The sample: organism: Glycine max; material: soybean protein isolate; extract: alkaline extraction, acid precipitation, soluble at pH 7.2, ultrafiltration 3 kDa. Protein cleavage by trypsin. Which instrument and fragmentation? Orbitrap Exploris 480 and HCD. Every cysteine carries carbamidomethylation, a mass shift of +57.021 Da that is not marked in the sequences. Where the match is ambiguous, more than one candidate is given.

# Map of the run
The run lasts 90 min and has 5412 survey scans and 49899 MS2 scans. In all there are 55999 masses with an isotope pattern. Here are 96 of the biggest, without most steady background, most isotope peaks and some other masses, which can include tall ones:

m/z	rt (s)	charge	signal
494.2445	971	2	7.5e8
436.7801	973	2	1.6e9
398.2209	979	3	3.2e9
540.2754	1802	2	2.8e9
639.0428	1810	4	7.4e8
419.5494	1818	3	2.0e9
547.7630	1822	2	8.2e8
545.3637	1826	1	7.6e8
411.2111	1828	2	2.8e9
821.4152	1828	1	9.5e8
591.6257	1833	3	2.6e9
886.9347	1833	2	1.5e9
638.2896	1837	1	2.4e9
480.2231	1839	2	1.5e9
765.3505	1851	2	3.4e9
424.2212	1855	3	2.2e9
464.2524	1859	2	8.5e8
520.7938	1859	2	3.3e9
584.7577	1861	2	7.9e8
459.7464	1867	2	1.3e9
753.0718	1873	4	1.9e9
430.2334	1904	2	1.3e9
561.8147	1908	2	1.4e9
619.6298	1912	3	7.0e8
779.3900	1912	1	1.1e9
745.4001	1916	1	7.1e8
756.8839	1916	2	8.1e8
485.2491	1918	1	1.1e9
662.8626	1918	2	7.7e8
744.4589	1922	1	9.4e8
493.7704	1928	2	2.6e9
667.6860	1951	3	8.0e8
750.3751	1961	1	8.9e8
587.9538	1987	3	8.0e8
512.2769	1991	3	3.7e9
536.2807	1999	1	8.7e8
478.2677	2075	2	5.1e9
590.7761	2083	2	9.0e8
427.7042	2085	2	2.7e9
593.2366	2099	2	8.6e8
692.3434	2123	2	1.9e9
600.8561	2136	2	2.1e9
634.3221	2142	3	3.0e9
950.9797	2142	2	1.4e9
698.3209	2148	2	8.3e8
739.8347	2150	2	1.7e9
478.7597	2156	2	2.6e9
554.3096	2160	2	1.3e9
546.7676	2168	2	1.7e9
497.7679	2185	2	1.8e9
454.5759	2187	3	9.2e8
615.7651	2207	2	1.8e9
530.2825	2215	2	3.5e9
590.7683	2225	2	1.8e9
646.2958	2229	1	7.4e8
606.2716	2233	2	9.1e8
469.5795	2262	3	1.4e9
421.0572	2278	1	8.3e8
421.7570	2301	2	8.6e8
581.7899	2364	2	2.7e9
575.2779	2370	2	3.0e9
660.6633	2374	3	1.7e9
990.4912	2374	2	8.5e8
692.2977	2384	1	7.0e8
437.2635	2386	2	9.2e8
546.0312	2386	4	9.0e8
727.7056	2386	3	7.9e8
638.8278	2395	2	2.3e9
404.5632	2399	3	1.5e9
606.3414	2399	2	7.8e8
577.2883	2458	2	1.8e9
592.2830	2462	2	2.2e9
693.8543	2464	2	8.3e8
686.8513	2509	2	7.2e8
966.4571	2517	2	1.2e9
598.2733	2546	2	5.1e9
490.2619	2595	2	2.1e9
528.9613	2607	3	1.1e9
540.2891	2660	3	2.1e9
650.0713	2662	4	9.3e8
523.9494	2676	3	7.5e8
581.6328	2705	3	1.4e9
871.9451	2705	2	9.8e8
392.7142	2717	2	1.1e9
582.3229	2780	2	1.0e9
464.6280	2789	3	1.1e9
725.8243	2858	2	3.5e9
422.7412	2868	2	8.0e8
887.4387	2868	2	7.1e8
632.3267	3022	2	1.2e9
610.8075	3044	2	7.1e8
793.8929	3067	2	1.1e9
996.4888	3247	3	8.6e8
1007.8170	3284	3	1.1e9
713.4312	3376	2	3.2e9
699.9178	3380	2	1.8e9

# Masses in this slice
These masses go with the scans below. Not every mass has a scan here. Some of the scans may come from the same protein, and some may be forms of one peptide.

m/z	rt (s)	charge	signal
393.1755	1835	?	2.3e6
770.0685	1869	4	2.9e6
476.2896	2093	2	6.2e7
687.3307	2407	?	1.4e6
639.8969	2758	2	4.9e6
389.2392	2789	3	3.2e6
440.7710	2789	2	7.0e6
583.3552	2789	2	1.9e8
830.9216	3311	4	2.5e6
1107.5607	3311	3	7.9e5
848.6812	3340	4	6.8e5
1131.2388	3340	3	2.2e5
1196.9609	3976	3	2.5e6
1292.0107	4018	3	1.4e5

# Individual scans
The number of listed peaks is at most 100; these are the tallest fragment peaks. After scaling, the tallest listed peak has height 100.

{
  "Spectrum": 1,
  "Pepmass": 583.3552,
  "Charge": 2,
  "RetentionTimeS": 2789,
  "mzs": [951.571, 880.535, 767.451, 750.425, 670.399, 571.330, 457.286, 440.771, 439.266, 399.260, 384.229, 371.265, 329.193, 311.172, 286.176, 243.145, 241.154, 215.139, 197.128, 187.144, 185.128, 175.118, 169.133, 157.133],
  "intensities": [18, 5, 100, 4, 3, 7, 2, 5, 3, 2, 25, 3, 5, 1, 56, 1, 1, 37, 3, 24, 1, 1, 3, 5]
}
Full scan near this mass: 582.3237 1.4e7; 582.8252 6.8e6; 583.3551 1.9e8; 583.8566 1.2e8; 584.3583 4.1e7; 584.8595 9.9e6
Top candidate: TLAIPVNKPGR [almost certain]
Identified fragments: internal LA-CO at 157.133 | y1 at 175.118 | internal LA at 185.128 | a2 at 187.144 | b2-H2O at 197.128 | b2 at 215.139 | internal NK at 243.145 | b3 at 286.176 | internal PVN at 311.172 | y3 at 329.193 | a4 at 371.265 | y7++ at 384.229 | b4 at 399.260 | internal PVNK at 439.266 | y8++ at 440.771 | y4 at 457.286 | y5 at 571.330 | y6 at 670.399 | y7-NH3 at 750.425 | y7 at 767.451 | y8 at 880.535 | y9 at 951.571

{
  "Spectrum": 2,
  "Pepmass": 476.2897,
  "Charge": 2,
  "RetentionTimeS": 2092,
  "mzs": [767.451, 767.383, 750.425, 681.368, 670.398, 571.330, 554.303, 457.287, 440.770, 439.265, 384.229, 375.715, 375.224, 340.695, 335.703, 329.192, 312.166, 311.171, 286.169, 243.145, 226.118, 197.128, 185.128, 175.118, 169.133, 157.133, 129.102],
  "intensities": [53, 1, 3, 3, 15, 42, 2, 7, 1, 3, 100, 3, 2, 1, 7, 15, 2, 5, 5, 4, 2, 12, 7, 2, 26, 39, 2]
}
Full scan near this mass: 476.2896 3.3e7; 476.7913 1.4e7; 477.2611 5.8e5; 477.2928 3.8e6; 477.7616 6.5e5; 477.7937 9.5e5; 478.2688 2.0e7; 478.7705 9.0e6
Compared with scan 1, the neutral mass is about 214.13 Da lighter. Recurring here: scan 1's y1, y3, y4, y5, y6, y7, y7++ and y8++. Shifted by that mass: that scan's b4 to 185.128 (b2 here).
Top candidate: AIPVNKPGR [almost certain]
Identified fragments: a2 at 157.133 | internal PV-CO at 169.133 | y1 at 175.118 | b2 at 185.128 | internal PV at 197.128 | internal NK at 243.145 | y5++ at 286.169 | internal PVN at 311.171 | y3-NH3 at 312.166 | y3 at 329.192 | y6++ at 335.703 | y7-NH3++ at 375.715 | y7++ at 384.229 | internal PVNK at 439.265 | y8++ at 440.770 | y4 at 457.287 | y5-NH3 at 554.303 | y5 at 571.330 | y6 at 670.398 | y7-NH3 at 750.425 | y7 at 767.451

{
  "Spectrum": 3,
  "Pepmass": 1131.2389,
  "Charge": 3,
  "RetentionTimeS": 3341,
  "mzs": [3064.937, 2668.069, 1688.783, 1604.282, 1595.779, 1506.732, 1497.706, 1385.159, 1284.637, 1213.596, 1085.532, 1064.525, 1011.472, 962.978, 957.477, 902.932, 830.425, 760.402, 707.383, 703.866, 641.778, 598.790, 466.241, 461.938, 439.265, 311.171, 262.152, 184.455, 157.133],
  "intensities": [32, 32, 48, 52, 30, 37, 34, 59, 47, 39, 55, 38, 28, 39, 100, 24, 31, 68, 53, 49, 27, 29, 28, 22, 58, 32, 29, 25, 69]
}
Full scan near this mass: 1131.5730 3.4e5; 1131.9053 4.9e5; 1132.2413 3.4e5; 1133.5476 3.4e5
Top candidate: AIPVNKPGRFESFFLSSTEAQQSYLQGFSR [highly likely]
Identified fragments: a2 at 157.133 | y2 at 262.152 | internal PVN at 311.171 | internal PVNK at 439.265 | y4 at 466.241 | y10-NH3++ at 598.790 | y6 at 707.383 | y8 at 957.477 | y9 at 1085.532 | y10 at 1213.596 | y11 at 1284.637 | y24++ at 1385.159 | y13-NH3 at 1497.706 | y28-NH3++ at 1595.779 | y28++ at 1604.282 | y15 at 1688.783

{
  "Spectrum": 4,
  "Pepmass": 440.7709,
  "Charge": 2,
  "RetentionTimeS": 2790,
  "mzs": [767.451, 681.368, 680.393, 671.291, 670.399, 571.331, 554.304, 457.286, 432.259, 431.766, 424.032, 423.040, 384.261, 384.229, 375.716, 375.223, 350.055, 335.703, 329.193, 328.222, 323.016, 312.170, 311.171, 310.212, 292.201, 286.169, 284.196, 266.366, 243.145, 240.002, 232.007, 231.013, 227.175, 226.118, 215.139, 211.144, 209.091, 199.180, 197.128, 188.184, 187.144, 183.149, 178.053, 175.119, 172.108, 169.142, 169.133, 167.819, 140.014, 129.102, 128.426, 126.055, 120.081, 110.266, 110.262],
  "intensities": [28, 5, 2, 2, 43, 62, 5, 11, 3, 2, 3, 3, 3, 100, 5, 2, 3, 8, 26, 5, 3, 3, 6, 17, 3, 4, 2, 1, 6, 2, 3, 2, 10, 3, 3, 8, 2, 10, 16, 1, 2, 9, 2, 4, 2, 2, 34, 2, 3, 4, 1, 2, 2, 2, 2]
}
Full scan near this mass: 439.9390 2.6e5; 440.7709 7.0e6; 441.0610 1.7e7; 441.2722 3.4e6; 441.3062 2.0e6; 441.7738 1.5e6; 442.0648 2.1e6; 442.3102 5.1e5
Relative to scan 2, this peptide measures about 71.04 Da lighter. Recurring here: scan 2's y3, y4, y5, y5++, y6, y6++, y7 and y7++.
Top candidate: IPVNKPGR [almost certain]
Identified fragments: internal PV-CO at 169.133 | y1 at 175.119 | a2 at 183.149 | internal PV at 197.128 | b2 at 211.144 | internal NK at 243.145 | y5++ at 286.169 | b3-H2O at 292.201 | b3 at 310.212 | internal PVN at 311.171 | y3-NH3 at 312.170 | y3 at 329.193 | y6++ at 335.703 | y7-NH3++ at 375.716 | y7++ at 384.229 | p-H2O++ at 431.766 | p-NH3++ at 432.259 | y4 at 457.286 | y5-NH3 at 554.304 | y5 at 571.331 | y6 at 670.399 | y7 at 767.451

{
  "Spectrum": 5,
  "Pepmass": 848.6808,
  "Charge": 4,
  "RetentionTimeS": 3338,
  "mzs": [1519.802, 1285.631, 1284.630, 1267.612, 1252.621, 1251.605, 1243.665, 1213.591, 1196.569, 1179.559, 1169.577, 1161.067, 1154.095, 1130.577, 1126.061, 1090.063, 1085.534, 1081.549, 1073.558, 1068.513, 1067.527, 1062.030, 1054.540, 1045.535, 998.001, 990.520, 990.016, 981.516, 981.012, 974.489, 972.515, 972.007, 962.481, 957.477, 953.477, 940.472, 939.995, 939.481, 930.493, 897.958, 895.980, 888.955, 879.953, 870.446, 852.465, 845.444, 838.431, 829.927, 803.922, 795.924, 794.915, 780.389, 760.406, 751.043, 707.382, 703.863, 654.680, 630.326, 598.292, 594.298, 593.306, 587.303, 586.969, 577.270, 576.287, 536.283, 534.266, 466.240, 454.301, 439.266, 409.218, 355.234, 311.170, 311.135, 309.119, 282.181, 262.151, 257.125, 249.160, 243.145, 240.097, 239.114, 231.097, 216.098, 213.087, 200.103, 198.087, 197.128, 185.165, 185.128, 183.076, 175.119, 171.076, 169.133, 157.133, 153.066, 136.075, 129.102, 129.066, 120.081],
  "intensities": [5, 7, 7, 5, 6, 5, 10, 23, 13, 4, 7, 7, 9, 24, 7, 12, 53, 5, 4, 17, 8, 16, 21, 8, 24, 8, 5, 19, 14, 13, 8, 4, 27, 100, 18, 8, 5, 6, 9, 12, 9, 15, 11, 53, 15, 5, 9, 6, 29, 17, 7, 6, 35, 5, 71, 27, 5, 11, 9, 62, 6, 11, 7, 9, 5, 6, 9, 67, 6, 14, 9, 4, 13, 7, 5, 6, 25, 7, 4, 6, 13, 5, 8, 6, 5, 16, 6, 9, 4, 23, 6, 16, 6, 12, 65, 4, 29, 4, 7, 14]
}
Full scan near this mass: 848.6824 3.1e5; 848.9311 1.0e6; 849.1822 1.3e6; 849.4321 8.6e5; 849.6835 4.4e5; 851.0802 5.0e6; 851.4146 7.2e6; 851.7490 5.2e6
Same neutral mass as scan 3, at another charge and at about the same time. Recurring here: that scan's y2, y4, y6, y8, y9, y10 and y11.
Top candidate: AIPVNKPGRFESFFLSSTEAQQSYLQGFSR [almost certain]
Identified fragments: imm(F) at 120.081 | imm(Y) at 136.075 | a2 at 157.133 | internal PV-CO at 169.133 | y1 at 175.119 | b2 at 185.128 | internal PV at 197.128 | internal QS-H2O at 198.087 | internal AQ at 200.103 | internal TE-H2O at 213.087 | internal QS at 216.098 | internal TE at 231.097 | internal NK at 243.145 | internal QQ at 257.125 | y2 at 262.151 | b3 at 282.181 | internal PVN at 311.170 | y3 at 409.218 | internal PVNK at 439.266 | y4 at 466.240 | y9-H2O++ at 534.266 | y5-H2O at 576.287 | y5-NH3 at 577.270 | y5 at 594.298 | y10-H2O++ at 598.292 | y6 at 707.382 | b14++ at 795.924 | b15++ at 852.465 | y7 at 870.446 | b16++ at 895.980 | b17-H2O++ at 930.493 | y8 at 957.477 | b18-H2O++ at 981.012 | b18-NH3++ at 981.516 | b18++ at 990.016 | b18++ isotope at 990.520 | b19-H2O++ at 1045.535 | b19++ at 1054.540 | y9-H2O at 1067.527 | y9-NH3 at 1068.513 | b20-NH3++ at 1081.549 | y9 at 1085.534 | b20++ at 1090.063 | b21++ at 1154.095 | y10-NH3 at 1196.569 | y10 at 1213.591 | b23-H2O++ at 1252.621 | y11-NH3 at 1267.612 | y11 at 1284.630 | y11 isotope at 1285.631

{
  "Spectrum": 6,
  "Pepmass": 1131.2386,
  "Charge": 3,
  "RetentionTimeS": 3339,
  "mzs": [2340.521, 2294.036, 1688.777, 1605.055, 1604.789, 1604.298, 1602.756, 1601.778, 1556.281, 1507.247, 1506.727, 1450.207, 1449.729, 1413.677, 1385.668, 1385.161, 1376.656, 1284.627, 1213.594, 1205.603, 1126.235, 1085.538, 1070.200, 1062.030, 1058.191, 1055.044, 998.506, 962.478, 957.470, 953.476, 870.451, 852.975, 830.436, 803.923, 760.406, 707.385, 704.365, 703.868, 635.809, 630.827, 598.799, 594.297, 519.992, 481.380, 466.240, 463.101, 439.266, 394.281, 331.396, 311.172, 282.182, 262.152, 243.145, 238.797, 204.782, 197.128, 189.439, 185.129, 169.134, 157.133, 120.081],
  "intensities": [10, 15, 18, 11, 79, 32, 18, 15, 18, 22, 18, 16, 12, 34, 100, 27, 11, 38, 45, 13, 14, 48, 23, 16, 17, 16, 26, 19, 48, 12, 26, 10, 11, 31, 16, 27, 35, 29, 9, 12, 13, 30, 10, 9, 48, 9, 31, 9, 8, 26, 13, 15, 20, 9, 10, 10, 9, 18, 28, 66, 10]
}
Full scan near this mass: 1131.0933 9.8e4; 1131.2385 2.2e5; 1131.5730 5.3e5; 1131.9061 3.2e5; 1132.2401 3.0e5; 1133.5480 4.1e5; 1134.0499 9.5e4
The same neutral mass as scan 5, at another charge and at about the same time. Shared peaks include that scan's y4, y5, y6, y7, y8, y9, y10 and y11.
Top candidate: AIPVNKPGRFESFFLSSTEAQQSYLQGFSR [almost certain]
Identified fragments: imm(F) at 120.081 | a2 at 157.133 | internal PV-CO at 169.134 | b2 at 185.129 | internal PV at 197.128 | internal NK at 243.145 | y2 at 262.152 | b3 at 282.182 | internal PVN at 311.172 | internal PVNK at 439.266 | y4 at 466.240 | y5 at 594.297 | y10-NH3++ at 598.799 | y6 at 707.385 | y7 at 870.451 | y8 at 957.470 | y9 at 1085.538 | y10 at 1213.594 | y11 at 1284.627 | y24-NH3++ at 1376.656 | y24++ at 1385.161 | y12 at 1413.677 | y14 at 1601.778 | y28++ at 1604.298 | y28++ isotope at 1604.789 | y15 at 1688.777 | y20-H2O at 2294.036

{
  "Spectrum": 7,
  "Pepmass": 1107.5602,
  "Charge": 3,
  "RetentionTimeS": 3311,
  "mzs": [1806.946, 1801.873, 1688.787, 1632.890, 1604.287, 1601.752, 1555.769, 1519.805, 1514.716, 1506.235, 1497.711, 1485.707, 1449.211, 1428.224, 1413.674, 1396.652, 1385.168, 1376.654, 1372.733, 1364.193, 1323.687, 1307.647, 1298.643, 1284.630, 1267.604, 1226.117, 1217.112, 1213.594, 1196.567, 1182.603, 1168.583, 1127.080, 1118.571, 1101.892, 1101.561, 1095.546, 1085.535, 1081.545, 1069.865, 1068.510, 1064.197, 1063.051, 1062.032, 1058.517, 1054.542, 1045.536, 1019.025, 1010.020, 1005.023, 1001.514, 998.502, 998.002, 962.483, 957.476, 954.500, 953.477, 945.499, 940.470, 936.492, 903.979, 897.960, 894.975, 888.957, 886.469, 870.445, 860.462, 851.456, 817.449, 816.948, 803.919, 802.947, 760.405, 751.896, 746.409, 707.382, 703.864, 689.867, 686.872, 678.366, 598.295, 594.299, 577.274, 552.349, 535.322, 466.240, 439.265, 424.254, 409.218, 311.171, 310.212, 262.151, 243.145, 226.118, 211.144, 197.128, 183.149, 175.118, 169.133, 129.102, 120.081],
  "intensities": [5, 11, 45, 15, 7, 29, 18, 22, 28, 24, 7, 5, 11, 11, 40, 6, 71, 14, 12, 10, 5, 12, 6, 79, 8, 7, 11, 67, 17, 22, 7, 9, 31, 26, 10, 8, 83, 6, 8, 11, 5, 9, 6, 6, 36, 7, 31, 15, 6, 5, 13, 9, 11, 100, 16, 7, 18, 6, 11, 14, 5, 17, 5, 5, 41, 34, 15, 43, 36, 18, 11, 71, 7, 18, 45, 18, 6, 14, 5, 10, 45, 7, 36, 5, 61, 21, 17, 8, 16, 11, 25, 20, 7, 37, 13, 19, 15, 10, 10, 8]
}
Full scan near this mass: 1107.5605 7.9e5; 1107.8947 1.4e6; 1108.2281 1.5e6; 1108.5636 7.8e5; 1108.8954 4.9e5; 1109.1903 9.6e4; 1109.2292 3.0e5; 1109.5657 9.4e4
Relative to scan 6, this peptide measures about 71.04 Da lighter. Shared peaks include that scan's y9, y10, y11, y12, y14, y15, y24++ and y28++. Shifted by that mass: scan 6's b3 to 211.144 (b2 here).
Top candidate: IPVNKPGRFESFFLSSTEAQQSYLQGFSR [almost certain]
Identified fragments: imm(F) at 120.081 | internal PV-CO at 169.133 | y1 at 175.118 | a2 at 183.149 | internal PV at 197.128 | b2 at 211.144 | internal NK at 243.145 | y2 at 262.151 | b3 at 310.212 | internal PVN at 311.171 | y3 at 409.218 | b4 at 424.254 | internal PVNK at 439.265 | y4 at 466.240 | b5-NH3 at 535.322 | b5 at 552.349 | y5-NH3 at 577.274 | y5 at 594.299 | y10-H2O++ at 598.295 | b12++ at 686.872 | y6 at 707.382 | b13-NH3++ at 751.896 | b13++ at 760.405 | b14++ at 816.948 | b14++ isotope at 817.449 | b15-H2O++ at 851.456 | b15++ at 860.462 | y7 at 870.445 | b16-H2O++ at 894.975 | b16++ at 903.979 | b17-H2O++ at 945.499 | b17++ at 954.500 | y8 at 957.476 | b18-H2O++ at 1010.020 | b18++ at 1019.025 | b19-H2O++ at 1045.536 | b19++ at 1054.542 | y9-NH3 at 1068.510 | y28+++ at 1069.865 | y9 at 1085.535 | p-H2O+++ at 1101.561 | p-NH3+++ at 1101.892 | b20++ at 1118.571 | b21++ at 1182.603 | y10-NH3 at 1196.567 | y10 at 1213.594 | b22-H2O++ at 1217.112 | b22++ at 1226.117 | y11-NH3 at 1267.604 | y11 at 1284.630 | b23-H2O++ at 1298.643 | b23++ at 1307.647 | b24++ at 1364.193 | b12 at 1372.733 | y24-NH3++ at 1376.654 | y24++ at 1385.168 | y12-NH3 at 1396.652 | y12 at 1413.674 | b25++ at 1428.224 | y25++ at 1449.211 | y26++ at 1506.235 | y13 at 1514.716 | b13 at 1519.805 | y27++ at 1555.769 | y14 at 1601.752 | y28++ at 1604.287 | b14 at 1632.890 | y15 at 1688.787 | y16 at 1801.873 | b16 at 1806.946

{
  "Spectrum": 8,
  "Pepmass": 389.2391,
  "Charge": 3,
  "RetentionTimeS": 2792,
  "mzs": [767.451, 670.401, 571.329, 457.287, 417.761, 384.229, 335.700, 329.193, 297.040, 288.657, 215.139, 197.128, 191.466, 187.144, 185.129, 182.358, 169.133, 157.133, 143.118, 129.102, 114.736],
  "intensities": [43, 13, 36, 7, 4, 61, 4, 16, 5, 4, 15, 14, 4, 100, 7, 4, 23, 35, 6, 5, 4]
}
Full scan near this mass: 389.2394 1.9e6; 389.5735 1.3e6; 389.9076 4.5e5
The same neutral mass as scan 1, in a different charge state and at about the same time. The peaks in common include scan 1's b2, y3, y4, y5, y6, y7 and y7++.
Top candidate: TLAIPVNKPGR [almost certain]
Identified fragments: internal LA-CO at 157.133 | internal LA at 185.129 | a2 at 187.144 | b2-H2O at 197.128 | b2 at 215.139 | y3 at 329.193 | y6++ at 335.700 | y7++ at 384.229 | y4 at 457.287 | y5 at 571.329 | y6 at 670.401 | y7 at 767.451

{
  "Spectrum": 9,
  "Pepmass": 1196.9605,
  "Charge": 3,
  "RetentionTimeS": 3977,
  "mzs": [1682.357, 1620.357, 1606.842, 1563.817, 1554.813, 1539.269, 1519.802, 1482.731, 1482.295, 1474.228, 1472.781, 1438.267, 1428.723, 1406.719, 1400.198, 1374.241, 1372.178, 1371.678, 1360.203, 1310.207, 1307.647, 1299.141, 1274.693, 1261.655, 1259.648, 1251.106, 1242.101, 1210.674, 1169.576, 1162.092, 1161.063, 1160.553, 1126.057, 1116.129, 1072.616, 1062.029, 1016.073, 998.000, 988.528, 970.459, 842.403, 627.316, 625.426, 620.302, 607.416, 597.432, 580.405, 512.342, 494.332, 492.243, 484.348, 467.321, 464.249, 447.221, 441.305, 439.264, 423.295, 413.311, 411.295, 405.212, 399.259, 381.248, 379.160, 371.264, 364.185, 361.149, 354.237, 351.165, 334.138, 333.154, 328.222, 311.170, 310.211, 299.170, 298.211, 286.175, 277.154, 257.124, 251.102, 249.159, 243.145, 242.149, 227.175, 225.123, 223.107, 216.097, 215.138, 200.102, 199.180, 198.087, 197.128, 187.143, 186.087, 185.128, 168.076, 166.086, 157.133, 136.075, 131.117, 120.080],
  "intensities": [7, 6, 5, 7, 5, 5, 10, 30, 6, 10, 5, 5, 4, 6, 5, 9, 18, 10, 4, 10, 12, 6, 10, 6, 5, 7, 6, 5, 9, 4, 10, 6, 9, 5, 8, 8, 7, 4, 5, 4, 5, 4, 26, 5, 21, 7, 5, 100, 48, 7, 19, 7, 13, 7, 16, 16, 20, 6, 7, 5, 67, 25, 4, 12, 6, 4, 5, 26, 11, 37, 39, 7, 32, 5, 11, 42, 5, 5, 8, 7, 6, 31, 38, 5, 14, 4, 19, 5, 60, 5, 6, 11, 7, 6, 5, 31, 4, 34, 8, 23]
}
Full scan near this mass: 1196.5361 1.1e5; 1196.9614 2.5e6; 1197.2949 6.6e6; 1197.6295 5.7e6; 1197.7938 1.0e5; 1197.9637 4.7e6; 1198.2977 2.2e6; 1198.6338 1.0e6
Top candidate: LITLAIPVNKPGRFESFFLSSTEAQQSYLQGF [almost certain]
Identified fragments: imm(F) at 120.080 | imm(Y) at 136.075 | internal LA-CO at 157.133 | y1 at 166.086 | internal LA at 185.128 | internal QG at 186.087 | internal IT-CO at 187.143 | internal PV at 197.128 | internal QS-H2O at 198.087 | a2 at 199.180 | internal AQ at 200.102 | internal IT at 215.138 | internal QS at 216.097 | y2 at 223.107 | b2 at 227.175 | internal LQ at 242.149 | internal NK at 243.145 | internal YL-CO at 249.159 | internal SY at 251.102 | internal QQ at 257.124 | internal YL at 277.154 | internal TLA at 286.175 | internal LAI at 298.211 | internal LQG at 299.170 | b3-H2O at 310.211 | internal PVN at 311.170 | b3 at 328.222 | y3-H2O at 333.154 | y3-NH3 at 334.138 | y3 at 351.165 | internal QSY-H2O at 361.149 | internal SYL at 364.185 | internal QSY at 379.160 | internal AIPV at 381.248 | internal ITLA at 399.259 | internal YLQ at 405.212 | a4 at 413.311 | b4-H2O at 423.295 | internal PVNK at 439.264 | b4 at 441.305 | y4-NH3 at 447.221 | y4 at 464.249 | a5 at 484.348 | internal QSYL at 492.243 | b5-H2O at 494.332 | b5 at 512.342 | a6 at 597.432 | b6-H2O at 607.416 | b6 at 625.426 | y5 at 627.316 | y7 at 842.403 | y8 at 970.459 | b18++ at 1016.073 | b19++ at 1072.616 | b20++ at 1116.129 | b23++ at 1274.693 | b24++ at 1310.207 | b25++ at 1374.241 | b26++ at 1438.267 | b27-H2O++ at 1472.781 | y26++ at 1482.731 | y27++ at 1539.269 | b28-NH3++ at 1554.813

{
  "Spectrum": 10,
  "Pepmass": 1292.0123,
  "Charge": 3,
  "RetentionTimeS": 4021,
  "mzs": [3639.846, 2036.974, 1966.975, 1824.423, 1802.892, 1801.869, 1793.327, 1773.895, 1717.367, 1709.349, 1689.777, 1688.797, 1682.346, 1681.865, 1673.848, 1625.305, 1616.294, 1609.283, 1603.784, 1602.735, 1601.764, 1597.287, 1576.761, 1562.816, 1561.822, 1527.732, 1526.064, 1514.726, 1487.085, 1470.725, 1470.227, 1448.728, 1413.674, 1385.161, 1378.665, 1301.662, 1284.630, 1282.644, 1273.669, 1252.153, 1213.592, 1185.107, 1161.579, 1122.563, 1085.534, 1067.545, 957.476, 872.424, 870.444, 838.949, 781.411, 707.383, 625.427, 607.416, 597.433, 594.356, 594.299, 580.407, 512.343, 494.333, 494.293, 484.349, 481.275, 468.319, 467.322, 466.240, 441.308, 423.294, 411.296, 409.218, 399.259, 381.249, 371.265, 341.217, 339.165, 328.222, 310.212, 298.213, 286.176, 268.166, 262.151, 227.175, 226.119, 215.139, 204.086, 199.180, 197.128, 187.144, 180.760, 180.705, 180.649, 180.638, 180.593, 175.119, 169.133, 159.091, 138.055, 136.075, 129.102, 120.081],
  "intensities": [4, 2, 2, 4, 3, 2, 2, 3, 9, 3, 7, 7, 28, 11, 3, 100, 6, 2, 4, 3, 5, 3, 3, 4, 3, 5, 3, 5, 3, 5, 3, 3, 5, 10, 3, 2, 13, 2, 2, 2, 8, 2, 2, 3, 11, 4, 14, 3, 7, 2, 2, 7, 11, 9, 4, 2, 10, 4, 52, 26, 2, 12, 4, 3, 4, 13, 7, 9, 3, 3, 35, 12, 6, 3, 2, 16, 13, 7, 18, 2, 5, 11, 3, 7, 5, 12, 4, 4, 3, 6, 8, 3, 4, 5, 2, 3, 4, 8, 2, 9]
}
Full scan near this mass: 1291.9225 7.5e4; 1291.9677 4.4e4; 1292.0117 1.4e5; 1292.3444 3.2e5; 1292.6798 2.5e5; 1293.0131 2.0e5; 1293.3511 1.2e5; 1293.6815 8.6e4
Compared with scan 9, the neutral mass is about 285.16 Da heavier. The peaks in common include that scan's b2, b3, b4, b5 and b6. Moved by the same mass, divided by the ion's charge: scan 9's y26++ to 1625.305 (y28++ here).
Top candidate: LITLAIPVNK[Acetyl]PGRFESFFLSSTEAQQSYLQGFSR [highly likely]
Identified fragments: imm(F) at 120.081 | imm(Y) at 136.075 | internal PV-CO at 169.133 | y1 at 175.119 | internal IT-CO at 187.144 | internal PV at 197.128 | a2 at 199.180 | internal IT at 215.139 | b2 at 227.175 | y2 at 262.151 | internal K[Acetyl]P at 268.166 | internal TLA at 286.176 | internal LAI at 298.213 | b3-H2O at 310.212 | b3 at 328.222 | internal AIPV at 381.249 | internal ITLA at 399.259 | y3 at 409.218 | b4-H2O at 423.294 | b4 at 441.308 | y4 at 466.240 | internal PVNK[Acetyl] at 481.275 | a5 at 484.349 | b5-H2O at 494.333 | b5 at 512.343 | y5 at 594.299 | a6 at 597.433 | b6-H2O at 607.416 | b6 at 625.427 | y6 at 707.383 | y7 at 870.444 | y8 at 957.476 | y9 at 1085.534 | y10 at 1213.592 | y11 at 1284.630 | y24++ at 1385.161 | y12 at 1413.674 | y25++ at 1470.227 | y25++ isotope at 1470.725 | y13 at 1514.726 | y27++ at 1576.761 | y14 at 1601.764 | y28-H2O++ at 1616.294 | y28++ at 1625.305 | y15 at 1688.797 | y30++ at 1717.367 | y31++ at 1773.895 | y16 at 1801.869 | y32++ at 1824.423

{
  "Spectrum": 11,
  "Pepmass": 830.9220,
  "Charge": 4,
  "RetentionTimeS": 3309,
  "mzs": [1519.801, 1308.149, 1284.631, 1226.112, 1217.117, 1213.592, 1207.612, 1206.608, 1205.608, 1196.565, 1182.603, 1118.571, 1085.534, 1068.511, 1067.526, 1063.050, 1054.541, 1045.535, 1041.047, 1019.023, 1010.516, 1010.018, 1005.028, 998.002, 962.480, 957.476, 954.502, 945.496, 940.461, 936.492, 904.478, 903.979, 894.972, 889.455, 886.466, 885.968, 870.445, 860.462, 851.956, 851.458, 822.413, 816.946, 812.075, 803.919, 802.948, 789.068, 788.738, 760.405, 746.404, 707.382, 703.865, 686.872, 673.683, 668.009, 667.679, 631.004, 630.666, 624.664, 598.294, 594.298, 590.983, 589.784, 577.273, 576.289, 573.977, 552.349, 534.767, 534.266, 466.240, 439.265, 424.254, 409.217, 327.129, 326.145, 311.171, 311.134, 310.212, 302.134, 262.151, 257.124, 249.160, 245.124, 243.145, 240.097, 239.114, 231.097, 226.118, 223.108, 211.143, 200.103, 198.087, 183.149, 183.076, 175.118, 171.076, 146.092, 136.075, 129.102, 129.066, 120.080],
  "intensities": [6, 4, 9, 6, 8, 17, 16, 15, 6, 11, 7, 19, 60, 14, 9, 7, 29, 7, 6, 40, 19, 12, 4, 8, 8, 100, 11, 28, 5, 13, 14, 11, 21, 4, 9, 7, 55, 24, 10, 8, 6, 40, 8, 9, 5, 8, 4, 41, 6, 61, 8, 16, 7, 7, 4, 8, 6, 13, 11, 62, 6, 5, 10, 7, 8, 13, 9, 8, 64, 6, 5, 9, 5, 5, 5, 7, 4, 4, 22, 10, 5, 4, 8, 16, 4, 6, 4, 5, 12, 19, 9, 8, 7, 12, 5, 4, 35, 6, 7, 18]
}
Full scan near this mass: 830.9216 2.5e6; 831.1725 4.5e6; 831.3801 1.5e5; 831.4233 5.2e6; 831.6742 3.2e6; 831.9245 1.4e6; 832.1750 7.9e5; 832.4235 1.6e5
Same neutral mass as scan 7, in a different charge state and at about the same time. The peaks in common include scan 7's y4, y5, y6, y7, y8, y9, y10 and y11.
Top candidate: IPVNKPGRFESFFLSSTEAQQSYLQGFSR [almost certain]
Identified fragments: imm(F) at 120.080 | imm(Y) at 136.075 | y1 at 175.118 | a2 at 183.149 | internal AQ at 200.103 | b2 at 211.143 | internal TE at 231.097 | internal NK at 243.145 | y2-NH3 at 245.124 | internal QQ at 257.124 | y2 at 262.151 | internal TEA at 302.134 | b3 at 310.212 | internal PVN at 311.171 | y3 at 409.217 | b4 at 424.254 | internal PVNK at 439.265 | y4 at 466.240 | y9-H2O++ at 534.266 | y9-H2O++ isotope at 534.767 | b5 at 552.349 | b15+++ at 573.977 | y5-H2O at 576.289 | y5-NH3 at 577.273 | y5 at 594.298 | y10-H2O++ at 598.294 | b12++ at 686.872 | y6 at 707.382 | b13++ at 760.405 | b21+++ at 788.738 | b21+++ isotope at 789.068 | b14++ at 816.946 | b15-H2O++ at 851.458 | b15-NH3++ at 851.956 | b15++ at 860.462 | y7 at 870.445 | b16-H2O++ at 894.972 | b16++ at 903.979 | b16++ isotope at 904.478 | b17-H2O++ at 945.496 | b17++ at 954.502 | y8 at 957.476 | b18-H2O++ at 1010.018 | b18-NH3++ at 1010.516 | b18++ at 1019.023 | b19-H2O++ at 1045.535 | b19++ at 1054.541 | y9-H2O at 1067.526 | y9-NH3 at 1068.511 | y9 at 1085.534 | b20++ at 1118.571 | b21++ at 1182.603 | y10-NH3 at 1196.565 | y10 at 1213.592 | b22-H2O++ at 1217.117 | b22++ at 1226.112 | y11 at 1284.631 | b13 at 1519.801

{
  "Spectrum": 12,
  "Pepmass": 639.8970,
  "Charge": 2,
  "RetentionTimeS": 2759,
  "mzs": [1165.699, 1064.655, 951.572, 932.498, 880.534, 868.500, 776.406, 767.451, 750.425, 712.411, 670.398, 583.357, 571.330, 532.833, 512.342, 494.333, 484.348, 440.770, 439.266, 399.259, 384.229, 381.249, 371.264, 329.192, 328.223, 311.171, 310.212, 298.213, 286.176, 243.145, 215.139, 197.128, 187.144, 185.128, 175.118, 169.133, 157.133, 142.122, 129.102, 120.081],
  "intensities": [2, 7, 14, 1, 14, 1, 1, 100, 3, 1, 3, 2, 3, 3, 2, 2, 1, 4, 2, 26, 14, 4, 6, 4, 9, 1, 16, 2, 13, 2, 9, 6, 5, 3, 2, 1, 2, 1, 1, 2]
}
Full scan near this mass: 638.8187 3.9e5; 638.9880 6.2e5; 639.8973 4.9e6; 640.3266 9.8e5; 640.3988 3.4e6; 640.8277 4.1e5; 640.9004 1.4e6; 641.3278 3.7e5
Against scan 1, the neutral mass is about 113.08 Da heavier. Shared peaks include scan 1's y3, y5, y6, y7, y7++, y8, y8++ and y9. Shifted by that mass: scan 1's b2 to 328.223 (b3 here), b3 to 399.259 (b4 here), b4 to 512.342 (b5 here).
Top candidate: ITLAIPVNKPGR [almost certain]
Identified fragments: internal LA-CO at 157.133 | y1 at 175.118 | internal LA at 185.128 | a2 at 187.144 | b2-H2O at 197.128 | b2 at 215.139 | internal NK at 243.145 | internal TLA at 286.176 | internal LAI at 298.213 | b3-H2O at 310.212 | internal PVN at 311.171 | b3 at 328.223 | y3 at 329.192 | a4 at 371.264 | b4-H2O at 381.249 | y7++ at 384.229 | b4 at 399.259 | internal PVNK at 439.266 | y8++ at 440.770 | a5 at 484.348 | b5-H2O at 494.333 | b5 at 512.342 | y10++ at 532.833 | y5 at 571.330 | y11++ at 583.357 | y6 at 670.398 | y7-NH3 at 750.425 | y7 at 767.451 | y8 at 880.534 | y9 at 951.572 | y10 at 1064.655 | y11 at 1165.699

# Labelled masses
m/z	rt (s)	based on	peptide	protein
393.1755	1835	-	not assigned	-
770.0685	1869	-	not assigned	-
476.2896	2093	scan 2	AIPVNKPGR	CG-3 (or a close relative)
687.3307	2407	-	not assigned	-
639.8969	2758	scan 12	ITLAIPVNKPGR	CG-3 (or a close relative)
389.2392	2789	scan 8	TLAIPVNKPGR	CG-3 (or a close relative)
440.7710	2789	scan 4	IPVNKPGR	CG-3 (or a close relative)
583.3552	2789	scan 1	TLAIPVNKPGR	CG-3 (or a close relative)
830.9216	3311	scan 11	IPVNKPGRFESFFLSSTEAQQSYLQGFSR	CG-3
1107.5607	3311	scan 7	IPVNKPGRFESFFLSSTEAQQSYLQGFSR	CG-3
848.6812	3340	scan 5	AIPVNKPGRFESFFLSSTEAQQSYLQGFSR	CG-3
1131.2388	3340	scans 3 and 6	AIPVNKPGRFESFFLSSTEAQQSYLQGFSR	CG-3
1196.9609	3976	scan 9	LITLAIPVNKPGRFESFFLSSTEAQQSYLQGF	CG-3
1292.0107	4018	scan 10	LITLAIPVNK[Acetyl]PGRFESFFLSSTEAQQSYLQGFSR	CG-3

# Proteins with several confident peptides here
- Scans 1, 2, 3, 4, 5, 6, 7, 8, 9, 10, 11 and 12: 8 peptides of Beta-conglycinin alpha subunit 1 (CG-3, P0DO16). These scans cover residues 306-339 of its 605 residues. 4 of the peptides could also come from a close relative.